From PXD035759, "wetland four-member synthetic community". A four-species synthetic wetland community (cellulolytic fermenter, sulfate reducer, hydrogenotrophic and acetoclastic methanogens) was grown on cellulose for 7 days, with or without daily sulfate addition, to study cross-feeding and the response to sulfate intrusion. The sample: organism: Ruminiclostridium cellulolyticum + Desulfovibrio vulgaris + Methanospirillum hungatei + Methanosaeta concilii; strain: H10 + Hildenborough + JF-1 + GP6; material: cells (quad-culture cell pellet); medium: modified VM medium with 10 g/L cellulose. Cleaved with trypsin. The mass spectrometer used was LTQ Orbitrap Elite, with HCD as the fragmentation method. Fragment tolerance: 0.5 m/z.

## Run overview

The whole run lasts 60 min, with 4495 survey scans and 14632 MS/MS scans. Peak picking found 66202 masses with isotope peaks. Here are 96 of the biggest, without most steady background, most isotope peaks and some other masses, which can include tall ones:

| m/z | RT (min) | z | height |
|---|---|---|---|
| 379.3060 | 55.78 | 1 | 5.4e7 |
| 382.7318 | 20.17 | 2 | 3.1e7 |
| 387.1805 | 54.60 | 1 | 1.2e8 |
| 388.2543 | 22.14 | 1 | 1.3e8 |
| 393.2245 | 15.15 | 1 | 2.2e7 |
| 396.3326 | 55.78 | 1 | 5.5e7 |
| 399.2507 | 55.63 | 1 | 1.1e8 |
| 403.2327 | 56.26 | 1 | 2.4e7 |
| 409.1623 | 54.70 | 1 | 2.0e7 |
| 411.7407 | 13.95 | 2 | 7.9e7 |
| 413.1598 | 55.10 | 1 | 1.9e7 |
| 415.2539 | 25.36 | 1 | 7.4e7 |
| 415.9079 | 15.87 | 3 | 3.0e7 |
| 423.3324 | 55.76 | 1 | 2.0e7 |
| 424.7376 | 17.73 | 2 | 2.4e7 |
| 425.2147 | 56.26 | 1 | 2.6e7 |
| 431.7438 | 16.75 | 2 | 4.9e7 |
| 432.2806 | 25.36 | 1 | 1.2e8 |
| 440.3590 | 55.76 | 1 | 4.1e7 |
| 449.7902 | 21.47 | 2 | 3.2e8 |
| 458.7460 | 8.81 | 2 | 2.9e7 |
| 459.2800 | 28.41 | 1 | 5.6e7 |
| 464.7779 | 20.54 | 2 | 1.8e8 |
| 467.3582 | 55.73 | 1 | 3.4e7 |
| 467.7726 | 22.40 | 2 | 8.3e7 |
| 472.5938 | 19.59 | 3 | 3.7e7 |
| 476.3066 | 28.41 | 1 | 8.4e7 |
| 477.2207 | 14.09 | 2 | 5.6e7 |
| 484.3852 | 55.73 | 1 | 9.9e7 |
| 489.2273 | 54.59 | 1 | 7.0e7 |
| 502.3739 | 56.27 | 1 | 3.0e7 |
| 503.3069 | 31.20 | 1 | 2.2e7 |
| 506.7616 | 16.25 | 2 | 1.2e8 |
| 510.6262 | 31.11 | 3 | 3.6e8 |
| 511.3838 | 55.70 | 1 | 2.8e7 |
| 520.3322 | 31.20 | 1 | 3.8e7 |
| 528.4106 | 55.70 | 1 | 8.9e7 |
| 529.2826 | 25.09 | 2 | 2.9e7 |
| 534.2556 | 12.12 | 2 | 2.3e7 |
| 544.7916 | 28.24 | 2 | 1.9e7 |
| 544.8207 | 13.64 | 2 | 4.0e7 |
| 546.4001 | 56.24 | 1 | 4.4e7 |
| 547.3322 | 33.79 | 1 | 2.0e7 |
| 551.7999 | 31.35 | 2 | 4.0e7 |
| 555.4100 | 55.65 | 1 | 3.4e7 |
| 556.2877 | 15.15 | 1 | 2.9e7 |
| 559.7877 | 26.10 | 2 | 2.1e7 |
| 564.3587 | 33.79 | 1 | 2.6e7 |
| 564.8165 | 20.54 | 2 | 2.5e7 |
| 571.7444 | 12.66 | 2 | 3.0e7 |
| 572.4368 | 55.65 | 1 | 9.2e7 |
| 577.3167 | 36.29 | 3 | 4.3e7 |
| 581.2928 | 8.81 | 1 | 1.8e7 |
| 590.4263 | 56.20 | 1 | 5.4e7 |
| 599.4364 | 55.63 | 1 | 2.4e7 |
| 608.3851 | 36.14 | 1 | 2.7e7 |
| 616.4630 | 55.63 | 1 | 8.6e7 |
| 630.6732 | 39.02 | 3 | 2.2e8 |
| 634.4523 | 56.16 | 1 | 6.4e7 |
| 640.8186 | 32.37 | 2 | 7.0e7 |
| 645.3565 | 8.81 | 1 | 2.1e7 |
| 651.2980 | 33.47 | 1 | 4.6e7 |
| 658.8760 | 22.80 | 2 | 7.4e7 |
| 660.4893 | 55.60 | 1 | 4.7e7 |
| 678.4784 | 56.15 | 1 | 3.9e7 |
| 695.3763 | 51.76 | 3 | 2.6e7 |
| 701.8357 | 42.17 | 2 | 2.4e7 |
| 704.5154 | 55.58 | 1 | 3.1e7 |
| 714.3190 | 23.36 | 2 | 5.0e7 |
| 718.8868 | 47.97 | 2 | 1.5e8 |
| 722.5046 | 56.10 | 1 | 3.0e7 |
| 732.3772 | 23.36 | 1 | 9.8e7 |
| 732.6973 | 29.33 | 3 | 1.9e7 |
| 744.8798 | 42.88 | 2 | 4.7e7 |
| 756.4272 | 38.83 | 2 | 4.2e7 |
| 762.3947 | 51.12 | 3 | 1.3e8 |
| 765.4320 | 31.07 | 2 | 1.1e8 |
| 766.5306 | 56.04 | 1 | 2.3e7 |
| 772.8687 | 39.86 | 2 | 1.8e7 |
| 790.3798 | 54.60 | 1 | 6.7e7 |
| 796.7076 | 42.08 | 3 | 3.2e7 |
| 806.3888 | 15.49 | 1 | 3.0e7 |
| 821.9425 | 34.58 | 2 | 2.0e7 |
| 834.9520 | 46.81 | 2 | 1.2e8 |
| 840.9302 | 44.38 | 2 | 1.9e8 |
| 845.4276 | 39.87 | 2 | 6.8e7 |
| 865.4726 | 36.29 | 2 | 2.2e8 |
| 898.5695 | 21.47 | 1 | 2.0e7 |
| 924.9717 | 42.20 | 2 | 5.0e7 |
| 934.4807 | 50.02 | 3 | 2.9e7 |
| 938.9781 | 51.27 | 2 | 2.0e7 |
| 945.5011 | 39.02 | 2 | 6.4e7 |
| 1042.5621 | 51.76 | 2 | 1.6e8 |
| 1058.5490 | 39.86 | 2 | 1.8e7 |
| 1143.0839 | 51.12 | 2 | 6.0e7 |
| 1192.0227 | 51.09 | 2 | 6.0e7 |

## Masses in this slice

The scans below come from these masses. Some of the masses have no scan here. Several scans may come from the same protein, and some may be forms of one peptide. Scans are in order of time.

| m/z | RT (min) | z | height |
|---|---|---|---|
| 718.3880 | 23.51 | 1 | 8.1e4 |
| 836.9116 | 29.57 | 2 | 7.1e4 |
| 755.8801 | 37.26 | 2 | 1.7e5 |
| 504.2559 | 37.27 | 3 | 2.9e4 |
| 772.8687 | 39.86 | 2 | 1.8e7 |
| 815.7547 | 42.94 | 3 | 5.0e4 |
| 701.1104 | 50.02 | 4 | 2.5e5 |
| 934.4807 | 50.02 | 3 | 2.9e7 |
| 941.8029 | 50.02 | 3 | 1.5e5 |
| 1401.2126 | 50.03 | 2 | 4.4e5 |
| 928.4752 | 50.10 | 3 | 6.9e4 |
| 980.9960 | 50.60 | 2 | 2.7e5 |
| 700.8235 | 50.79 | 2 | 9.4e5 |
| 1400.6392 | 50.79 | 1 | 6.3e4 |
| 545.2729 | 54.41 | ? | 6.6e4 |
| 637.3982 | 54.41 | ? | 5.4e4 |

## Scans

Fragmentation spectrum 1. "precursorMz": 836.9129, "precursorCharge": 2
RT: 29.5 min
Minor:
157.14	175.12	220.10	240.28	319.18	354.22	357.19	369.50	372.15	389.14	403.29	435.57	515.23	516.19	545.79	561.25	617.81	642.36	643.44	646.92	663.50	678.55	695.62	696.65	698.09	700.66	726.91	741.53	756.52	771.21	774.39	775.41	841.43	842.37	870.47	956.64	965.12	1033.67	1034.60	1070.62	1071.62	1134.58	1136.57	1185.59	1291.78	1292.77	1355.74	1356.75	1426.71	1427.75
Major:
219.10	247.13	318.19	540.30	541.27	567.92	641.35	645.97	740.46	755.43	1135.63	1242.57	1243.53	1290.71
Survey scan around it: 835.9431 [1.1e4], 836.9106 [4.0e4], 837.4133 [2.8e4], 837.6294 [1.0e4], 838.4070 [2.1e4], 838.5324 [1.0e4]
Peak identities: 372.15 y4; 540.30 y6; 641.35 y7; 740.46 y8; 841.43 y9; 1070.62 y11; 1185.59 y12; 1242.57 y13; 1355.74 y14; 678.55 y14^2; 1426.71 y15; 247.13 b2; 318.19 b3; 354.22 y4-18; 219.10 a2; 403.29 a4; 541.27 y6 iso1; 642.36 y7 iso1; 741.53 y8 iso1; 1071.62 y11 iso1; 1243.53 y13 iso1; 1356.75 y14 iso1; 1427.75 y15 iso1
What it could be:
  FVALGDNDTVTPAAD(-18.01)GK - 0.60
  none of these - 0.40
Protein: SLH domain-containing protein (Ccel_3398, B8I1Q1), if the peptide is right

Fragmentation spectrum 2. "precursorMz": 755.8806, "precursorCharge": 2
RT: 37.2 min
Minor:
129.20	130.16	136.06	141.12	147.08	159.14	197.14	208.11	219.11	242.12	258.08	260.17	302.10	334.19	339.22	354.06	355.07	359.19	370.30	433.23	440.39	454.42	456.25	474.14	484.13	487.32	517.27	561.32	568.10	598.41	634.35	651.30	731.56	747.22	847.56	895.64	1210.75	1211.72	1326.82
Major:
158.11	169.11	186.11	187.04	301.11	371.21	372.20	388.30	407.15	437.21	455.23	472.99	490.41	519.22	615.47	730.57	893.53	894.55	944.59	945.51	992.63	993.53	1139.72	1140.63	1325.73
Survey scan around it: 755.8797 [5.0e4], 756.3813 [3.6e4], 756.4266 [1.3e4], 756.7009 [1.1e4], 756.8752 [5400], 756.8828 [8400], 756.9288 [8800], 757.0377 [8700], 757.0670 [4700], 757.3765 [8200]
Peak identities: 147.08 y1; 260.17 y2; 388.30 y3; 487.32 y4; 615.47 y5; 730.57 y6; 893.53 y7; 992.63 y8; 1139.72 y9; 1210.75 y10; 1325.73 y11; 186.11 b2; 301.11 b3; 372.20 b4; 519.22 b5; 129.20 y1-18; 370.30 y3-18; 371.21 y3-17; 598.41 y5-17; 169.11 b2-17; 158.11 a2; 747.22 precursor-18^2; 136.06 immonium Y; 731.56 y6 iso1; 894.55 y7 iso1; 1140.63 y9 iso1; 1211.72 y10 iso1; 1326.82 y11 iso1
What it could be:
  NADAFVYDQVQIK - 0.99
Protein: SLH domain-containing protein (Ccel_3398, B8I1Q1)

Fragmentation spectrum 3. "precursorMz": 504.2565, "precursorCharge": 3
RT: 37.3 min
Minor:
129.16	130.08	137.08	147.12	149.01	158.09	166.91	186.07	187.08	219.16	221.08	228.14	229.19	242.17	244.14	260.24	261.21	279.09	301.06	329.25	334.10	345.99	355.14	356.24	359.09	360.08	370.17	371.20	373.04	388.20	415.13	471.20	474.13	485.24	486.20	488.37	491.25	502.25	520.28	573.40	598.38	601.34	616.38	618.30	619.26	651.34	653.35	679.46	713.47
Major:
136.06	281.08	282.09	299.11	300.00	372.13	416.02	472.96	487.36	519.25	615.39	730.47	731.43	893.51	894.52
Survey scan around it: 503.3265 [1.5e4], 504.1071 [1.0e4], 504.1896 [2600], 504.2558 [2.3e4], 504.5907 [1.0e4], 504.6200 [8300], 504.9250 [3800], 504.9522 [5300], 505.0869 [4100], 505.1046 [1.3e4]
Same neutral mass as scan 2, in a different charge state and at about the same time. The peaks in common include scan 2's b5, y1, y2, y3, y4, y5, y6 and y7.
Peak identities: 147.12 y1; 260.24 y2; 388.20 y3; 487.36 y4; 244.14 y4^2; 615.39 y5; 730.47 y6; 893.51 y7; 186.07 b2; 372.13 b4; 519.25 b5; 618.30 b6; 129.16 y1-18; 130.08 y1-17; 242.17 y2-18; 371.20 y3-17; 598.38 y5-17; 355.14 b4-17; 502.25 b5-17; 158.09 a2; 491.25 a5; 136.06 immonium Y; 373.04 b4 iso1; 488.37 y4 iso1; 520.28 b5 iso1; 616.38 y5 iso1; 731.43 y6 iso1; 894.52 y7 iso1
What it could be:
  NADAFVYDQVQIK - 0.99
Protein: SLH domain-containing protein (Ccel_3398, B8I1Q1)

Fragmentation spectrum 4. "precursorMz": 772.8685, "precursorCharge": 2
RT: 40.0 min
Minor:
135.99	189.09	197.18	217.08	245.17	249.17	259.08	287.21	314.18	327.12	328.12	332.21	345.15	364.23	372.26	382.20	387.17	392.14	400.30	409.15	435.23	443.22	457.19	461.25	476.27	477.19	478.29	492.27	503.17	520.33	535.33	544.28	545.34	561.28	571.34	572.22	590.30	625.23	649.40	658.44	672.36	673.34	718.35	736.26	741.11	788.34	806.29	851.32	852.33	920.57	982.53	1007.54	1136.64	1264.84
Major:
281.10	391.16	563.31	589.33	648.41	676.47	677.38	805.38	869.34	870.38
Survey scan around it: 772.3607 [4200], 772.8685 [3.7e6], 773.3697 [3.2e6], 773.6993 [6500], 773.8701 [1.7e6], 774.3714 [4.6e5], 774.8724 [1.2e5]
Peak identities: 281.10 y2; 409.15 y3; 625.23 y5; 869.34 y7; 982.53 y8; 287.21 b3; 400.30 b4; 563.31 b5; 676.47 b6; 920.57 b8; 1007.54 b9; 1136.64 b10; 391.16 y3-18; 520.33 y4-18; 851.32 y7-18; 382.20 b4-18; 545.34 b5-18; 658.44 b6-18; 259.08 a3; 372.26 a4; 535.33 a5; 648.41 a6; 135.99 immonium Y; 677.38 b6 iso1; 870.38 y7 iso1
What it could be:
  KASIYIPFSEQM(+15.99)D - 0.99
Protein: SLH domain-containing protein (Ccel_3398, B8I1Q1)

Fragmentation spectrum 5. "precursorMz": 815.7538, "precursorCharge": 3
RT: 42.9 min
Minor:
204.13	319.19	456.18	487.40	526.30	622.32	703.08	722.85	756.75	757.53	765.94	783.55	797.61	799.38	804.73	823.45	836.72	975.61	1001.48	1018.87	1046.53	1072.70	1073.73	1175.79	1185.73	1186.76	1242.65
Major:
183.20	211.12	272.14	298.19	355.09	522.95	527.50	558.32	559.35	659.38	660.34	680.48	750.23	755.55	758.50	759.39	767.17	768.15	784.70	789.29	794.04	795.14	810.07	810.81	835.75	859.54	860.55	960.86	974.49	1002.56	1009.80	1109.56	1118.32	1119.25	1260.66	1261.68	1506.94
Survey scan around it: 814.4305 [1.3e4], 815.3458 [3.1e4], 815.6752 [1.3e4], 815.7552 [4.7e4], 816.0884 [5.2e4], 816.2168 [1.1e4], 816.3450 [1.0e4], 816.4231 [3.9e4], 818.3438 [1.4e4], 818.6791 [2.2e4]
Peak identities: 204.13 y2; 319.19 y3; 558.32 y6; 659.38 y7; 758.50 y8; 859.54 y9; 974.49 y10; 1260.66 y13; 722.85 y15^2; 960.86 y19^2; 1118.32 y22^2; 783.55 y23^3; 211.12 b2; 298.19 b3; 526.30 b5; 755.55 b7; 1001.48 b9; 1072.70 b10; 1185.73 b11; 1242.65 b12; 794.04 b15^2; 183.20 a2; 810.07 precursor-18^3; 559.35 y6 iso1; 660.34 y7 iso1; 1186.76 b11 iso1; 1261.68 y13 iso1
What it could be:
  PLSIDTKFVALGDNDTVTPAADGK - 0.99
Protein: SLH domain-containing protein (Ccel_3398, B8I1Q1)

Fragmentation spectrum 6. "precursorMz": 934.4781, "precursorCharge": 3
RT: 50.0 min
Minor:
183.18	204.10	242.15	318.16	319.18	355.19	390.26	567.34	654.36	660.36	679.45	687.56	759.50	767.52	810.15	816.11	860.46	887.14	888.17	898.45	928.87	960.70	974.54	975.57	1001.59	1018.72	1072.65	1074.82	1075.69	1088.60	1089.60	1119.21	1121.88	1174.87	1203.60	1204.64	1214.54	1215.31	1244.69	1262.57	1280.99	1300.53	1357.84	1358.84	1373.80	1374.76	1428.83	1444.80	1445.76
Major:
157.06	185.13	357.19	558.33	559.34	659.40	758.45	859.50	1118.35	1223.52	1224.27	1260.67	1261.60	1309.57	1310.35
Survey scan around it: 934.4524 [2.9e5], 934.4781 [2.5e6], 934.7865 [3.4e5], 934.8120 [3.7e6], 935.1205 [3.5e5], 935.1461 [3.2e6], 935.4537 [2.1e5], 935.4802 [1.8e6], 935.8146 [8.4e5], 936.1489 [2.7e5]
Against scan 5, this peptide measures about 356.17 Da heavier. Shared peaks include scan 5's y6, y7, y8, y9, y10, y13, y19^2 and y22^2. Shifted by that mass: that scan's b2 to 567.34 (b6 here), b3 to 654.36 (b7 here), b9 to 1357.84 (b13 here), b10 to 1428.83 (b14 here).
Peak identities: 204.10 y2; 319.18 y3; 390.26 y4; 558.33 y6; 659.40 y7; 758.45 y8; 859.50 y9; 974.54 y10; 1088.60 y11; 1203.60 y12; 1260.67 y13; 1373.80 y14; 687.56 y14^2; 1444.80 y15; 960.70 y19^2; 1074.82 y21^2; 1118.35 y22^2; 1174.87 y23^2; 1223.52 y24^2; 816.11 y24^3; 1280.99 y25^2; 1309.57 y26^2; 185.13 b2; 242.15 b3; 357.19 b4; 567.34 b6; 654.36 b7; 767.52 b8; 1357.84 b13; 1428.83 b14; 157.06 a2; 928.87 precursor-18^3; 559.34 y6 iso1; 660.36 y7 iso1; 759.50 y8 iso1; 860.46 y9 iso1; 975.57 y10 iso1; 1089.60 y11 iso1; 1204.64 y12 iso1; 1261.60 y13 iso1; 1358.84 b13 iso1; 1374.76 y14 iso1; 1445.76 y15 iso1
What it could be:
  AIGDPLSIDTKFVALGDNDTVTPAADGK - 0.99
Protein: SLH domain-containing protein (Ccel_3398, B8I1Q1)

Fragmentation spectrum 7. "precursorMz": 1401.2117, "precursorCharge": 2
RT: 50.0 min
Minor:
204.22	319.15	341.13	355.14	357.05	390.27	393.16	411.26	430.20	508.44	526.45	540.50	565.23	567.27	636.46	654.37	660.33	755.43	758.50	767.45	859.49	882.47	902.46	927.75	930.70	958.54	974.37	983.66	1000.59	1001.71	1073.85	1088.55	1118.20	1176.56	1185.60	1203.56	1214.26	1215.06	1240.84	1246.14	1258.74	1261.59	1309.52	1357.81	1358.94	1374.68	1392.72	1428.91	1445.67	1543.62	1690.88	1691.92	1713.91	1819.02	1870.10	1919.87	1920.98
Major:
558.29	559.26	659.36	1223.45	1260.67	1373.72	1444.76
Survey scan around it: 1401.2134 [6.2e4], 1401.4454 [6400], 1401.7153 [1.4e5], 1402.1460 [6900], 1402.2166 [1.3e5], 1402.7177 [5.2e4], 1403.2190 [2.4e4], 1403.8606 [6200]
Same neutral mass as scan 6, at another charge and at about the same time. Shared peaks include scan 6's y9, y11, y12, y13, y14, y15, y22^2 and y24^2.
Peak identities: 204.22 y2; 319.15 y3; 390.27 y4; 558.29 y6; 659.36 y7; 758.50 y8; 859.49 y9; 1088.55 y11; 1203.56 y12; 1260.67 y13; 1373.72 y14; 1444.76 y15; 1543.62 y16; 1690.88 y17; 1819.02 y18; 1919.87 y19; 1118.20 y22^2; 1223.45 y24^2; 567.27 b6; 654.37 b7; 767.45 b8; 882.47 b9; 983.66 b10; 1258.74 b12; 1357.81 b13; 1428.91 b14; 1713.91 b17; 1185.60 y12-18; 1214.26 y24-18^2; 636.46 b7-18; 1240.84 b12-18; 559.26 y6 iso1; 660.33 y7 iso1; 1261.59 y13 iso1; 1358.94 b13 iso1; 1374.68 y14 iso1; 1445.67 y15 iso1; 1691.92 y17 iso1; 1920.98 y19 iso1
What it could be:
  AIGDPLSIDTKFVALGDNDTVTPAADGK - 0.99
Protein: SLH domain-containing protein (Ccel_3398, B8I1Q1)

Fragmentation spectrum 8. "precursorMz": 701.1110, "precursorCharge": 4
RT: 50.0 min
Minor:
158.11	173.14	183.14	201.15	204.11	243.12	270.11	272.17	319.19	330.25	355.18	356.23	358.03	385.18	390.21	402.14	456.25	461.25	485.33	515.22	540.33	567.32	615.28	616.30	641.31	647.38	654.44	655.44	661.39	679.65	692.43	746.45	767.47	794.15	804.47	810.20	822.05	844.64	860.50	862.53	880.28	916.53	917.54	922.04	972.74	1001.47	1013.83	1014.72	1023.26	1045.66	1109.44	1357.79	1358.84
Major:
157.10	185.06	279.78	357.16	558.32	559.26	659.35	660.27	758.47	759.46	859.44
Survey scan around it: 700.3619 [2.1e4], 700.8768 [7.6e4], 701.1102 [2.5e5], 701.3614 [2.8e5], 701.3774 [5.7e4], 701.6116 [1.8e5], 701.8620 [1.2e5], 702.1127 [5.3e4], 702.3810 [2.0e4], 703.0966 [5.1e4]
Same neutral mass as scan 6, at another charge and at about the same time. The peaks in common include that scan's b13, y2, y3, y4, y6, y7, y8 and y9.
Peak identities: 204.11 y2; 319.19 y3; 390.21 y4; 461.25 y5; 558.32 y6; 279.78 y6^2; 659.35 y7; 330.25 y7^2; 758.47 y8; 859.44 y9; 185.06 b2; 357.16 b4; 567.32 b6; 654.44 b7; 767.47 b8; 1357.79 b13; 540.33 y6-18; 641.31 y7-18; 157.10 a2; 358.03 b4 iso1; 559.26 y6 iso1; 660.27 y7 iso1; 759.46 y8 iso1; 860.50 y9 iso1; 1358.84 b13 iso1
What it could be:
  AIGDPLSIDTKFVALGDNDTVTPAADGK - 0.99
Protein: SLH domain-containing protein (Ccel_3398, B8I1Q1)

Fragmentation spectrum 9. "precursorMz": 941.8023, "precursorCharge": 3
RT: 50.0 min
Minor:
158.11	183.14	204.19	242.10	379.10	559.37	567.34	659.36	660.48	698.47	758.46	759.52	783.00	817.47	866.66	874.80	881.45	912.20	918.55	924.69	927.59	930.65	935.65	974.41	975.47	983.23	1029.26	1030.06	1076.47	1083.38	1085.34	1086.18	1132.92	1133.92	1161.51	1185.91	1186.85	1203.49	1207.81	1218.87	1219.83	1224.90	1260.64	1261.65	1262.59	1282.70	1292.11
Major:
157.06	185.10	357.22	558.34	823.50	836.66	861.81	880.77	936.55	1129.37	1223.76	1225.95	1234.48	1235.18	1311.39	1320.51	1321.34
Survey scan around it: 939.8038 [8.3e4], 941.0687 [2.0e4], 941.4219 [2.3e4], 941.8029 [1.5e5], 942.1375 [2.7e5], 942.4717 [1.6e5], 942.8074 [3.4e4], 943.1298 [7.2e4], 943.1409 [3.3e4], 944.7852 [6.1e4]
Peak identities: none
What it could be: no peptide assigned

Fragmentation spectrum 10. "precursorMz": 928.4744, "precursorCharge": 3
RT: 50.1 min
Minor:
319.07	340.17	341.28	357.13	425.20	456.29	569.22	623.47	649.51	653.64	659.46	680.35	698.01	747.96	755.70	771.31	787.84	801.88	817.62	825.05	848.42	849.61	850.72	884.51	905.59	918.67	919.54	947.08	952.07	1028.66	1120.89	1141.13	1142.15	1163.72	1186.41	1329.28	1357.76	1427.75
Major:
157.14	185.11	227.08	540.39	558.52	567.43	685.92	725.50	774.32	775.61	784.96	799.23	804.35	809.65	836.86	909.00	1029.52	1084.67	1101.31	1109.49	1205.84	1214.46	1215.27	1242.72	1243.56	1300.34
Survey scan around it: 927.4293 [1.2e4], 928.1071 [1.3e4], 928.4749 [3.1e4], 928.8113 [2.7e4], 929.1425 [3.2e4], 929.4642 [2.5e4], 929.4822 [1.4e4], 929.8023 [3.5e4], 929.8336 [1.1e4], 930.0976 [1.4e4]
Peak identities: 558.52 y6; 659.46 y7; 1242.72 y13; 836.86 y17^2; 1109.49 y22^2; 1214.46 y24^2; 1300.34 y26^2; 185.11 b2; 357.13 b4; 567.43 b6; 1357.76 b13; 905.59 b18^2; 540.39 y6-18; 157.14 a2; 848.42 y25^3 or b17^2; 1243.56 y13 iso1
What it could be:
  AIGDPLSIDTKFVALGD(-18.01)NDTVTPAADGK - 0.25
  AIGDPLSIDTKFVALGDND(-18.01)TVTPAADGK - 0.10
  none of these - 0.65
Protein: SLH domain-containing protein (Ccel_3398, B8I1Q1), if the peptide is right

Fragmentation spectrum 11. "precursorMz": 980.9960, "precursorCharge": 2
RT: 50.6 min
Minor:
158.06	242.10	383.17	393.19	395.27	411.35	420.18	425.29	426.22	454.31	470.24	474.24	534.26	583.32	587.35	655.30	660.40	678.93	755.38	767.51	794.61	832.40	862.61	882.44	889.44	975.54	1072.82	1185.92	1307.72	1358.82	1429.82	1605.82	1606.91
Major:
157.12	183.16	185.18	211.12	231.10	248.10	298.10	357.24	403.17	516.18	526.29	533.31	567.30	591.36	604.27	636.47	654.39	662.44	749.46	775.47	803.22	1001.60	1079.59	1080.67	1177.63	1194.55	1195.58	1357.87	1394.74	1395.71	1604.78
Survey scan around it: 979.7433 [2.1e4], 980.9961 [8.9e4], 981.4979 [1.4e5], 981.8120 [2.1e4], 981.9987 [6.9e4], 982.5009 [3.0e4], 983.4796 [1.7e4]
Compared with scan 7, the neutral mass is about 840.43 Da lighter. The peaks in common include scan 7's b6, b7, b8, b9 and b13. Shifted by that mass: that scan's y11 to 248.10 (y2 here), y13 to 420.18 (y4 here), y14 to 533.31 (y5 here), y15 to 604.27 (y6 here), y19 to 1079.59 (y10 here).
Peak identities: 248.10 y2; 420.18 y4; 533.31 y5; 604.27 y6; 1079.59 y10; 1194.55 y11; 1307.72 y12; 1394.74 y13; 1604.78 y15; 803.22 y15^2; 185.18 b2; 242.10 b3; 357.24 b4; 454.31 b5; 567.30 b6; 654.39 b7; 767.51 b8; 882.44 b9; 1357.87 b13; 231.10 y2-17; 403.17 y4-17; 516.18 y5-17; 587.35 y6-17; 832.40 y8-18; 1177.63 y11-17; 636.47 b7-18; 749.46 b8-18; 157.12 a2; 1195.58 y11 iso1; 1358.82 b13 iso1; 1395.71 y13 iso1; 1605.82 y15 iso1
What it could be:
  AIGDPLSIDTKFVALGDND - 0.99
Protein: SLH domain-containing protein (Ccel_3398, B8I1Q1)

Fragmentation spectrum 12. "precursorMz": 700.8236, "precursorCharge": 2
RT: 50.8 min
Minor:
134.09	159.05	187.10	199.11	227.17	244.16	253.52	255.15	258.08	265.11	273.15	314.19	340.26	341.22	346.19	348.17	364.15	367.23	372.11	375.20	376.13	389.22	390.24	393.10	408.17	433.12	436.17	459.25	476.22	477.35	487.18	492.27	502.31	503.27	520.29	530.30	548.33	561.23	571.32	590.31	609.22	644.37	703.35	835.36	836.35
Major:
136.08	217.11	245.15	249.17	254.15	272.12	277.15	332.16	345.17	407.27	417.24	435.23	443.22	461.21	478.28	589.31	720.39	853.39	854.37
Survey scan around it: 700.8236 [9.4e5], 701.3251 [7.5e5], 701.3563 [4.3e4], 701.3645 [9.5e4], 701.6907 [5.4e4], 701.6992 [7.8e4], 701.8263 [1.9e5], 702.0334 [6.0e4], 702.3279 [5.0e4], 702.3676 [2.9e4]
Peak identities: 134.09 y1; 265.11 y2; 393.10 y3; 609.22 y5; 853.39 y7; 159.05 b2; 272.12 b3; 435.23 b4; 548.33 b5; 375.20 y3-18; 835.36 y7-18; 836.35 y7-17; 254.15 b3-18; 417.24 b4-18; 530.30 b5-18; 244.16 a3; 407.27 a4; 520.29 a5; 136.08 immonium Y; 436.17 b4 iso1; 854.37 y7 iso1
What it could be:
  ASIYIPFSEQMD - 0.99
Protein: SLH domain-containing protein (Ccel_3398, B8I1Q1)

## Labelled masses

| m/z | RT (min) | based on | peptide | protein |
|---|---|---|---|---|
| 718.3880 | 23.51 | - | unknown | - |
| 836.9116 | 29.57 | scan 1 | FVALGDNDTVTPAAD(-18.01)GK (uncertain) | SLH domain-containing protein (B8I1Q1), if the peptide is right |
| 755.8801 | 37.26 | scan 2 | NADAFVYDQVQIK | SLH domain-containing protein (B8I1Q1) |
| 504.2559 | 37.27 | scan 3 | NADAFVYDQVQIK | SLH domain-containing protein (B8I1Q1) |
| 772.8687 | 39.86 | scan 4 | KASIYIPFSEQM(+15.99)D | SLH domain-containing protein (B8I1Q1) |
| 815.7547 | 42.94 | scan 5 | PLSIDTKFVALGDNDTVTPAADGK | SLH domain-containing protein (B8I1Q1) |
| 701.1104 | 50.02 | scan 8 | AIGDPLSIDTKFVALGDNDTVTPAADGK | SLH domain-containing protein (B8I1Q1) |
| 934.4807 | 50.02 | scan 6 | AIGDPLSIDTKFVALGDNDTVTPAADGK | SLH domain-containing protein (B8I1Q1) |
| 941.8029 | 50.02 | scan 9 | unknown | - |
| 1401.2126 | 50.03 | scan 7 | AIGDPLSIDTKFVALGDNDTVTPAADGK | SLH domain-containing protein (B8I1Q1) |
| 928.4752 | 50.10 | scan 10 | AIGDPLSIDTKFVALGD(-18.01)NDTVTPAADGK (only a guess) | SLH domain-containing protein (B8I1Q1), if the peptide is right |
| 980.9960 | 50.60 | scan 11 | AIGDPLSIDTKFVALGDND | SLH domain-containing protein (B8I1Q1) |
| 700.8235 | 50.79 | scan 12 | ASIYIPFSEQMD | SLH domain-containing protein (B8I1Q1) |
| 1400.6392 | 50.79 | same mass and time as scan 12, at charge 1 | ASIYIPFSEQMD | SLH domain-containing protein (B8I1Q1) |
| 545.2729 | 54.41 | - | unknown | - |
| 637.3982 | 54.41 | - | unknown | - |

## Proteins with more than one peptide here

- Scans 2, 3, 4, 5, 6, 7, 8, 11 and 12: 6 peptides of SLH domain-containing protein (Ccel_3398, B8I1Q1). These scans cover residues 671-683, 695-722 and 731-743 of its 974 residues. Scans 1 and 10 may belong here too.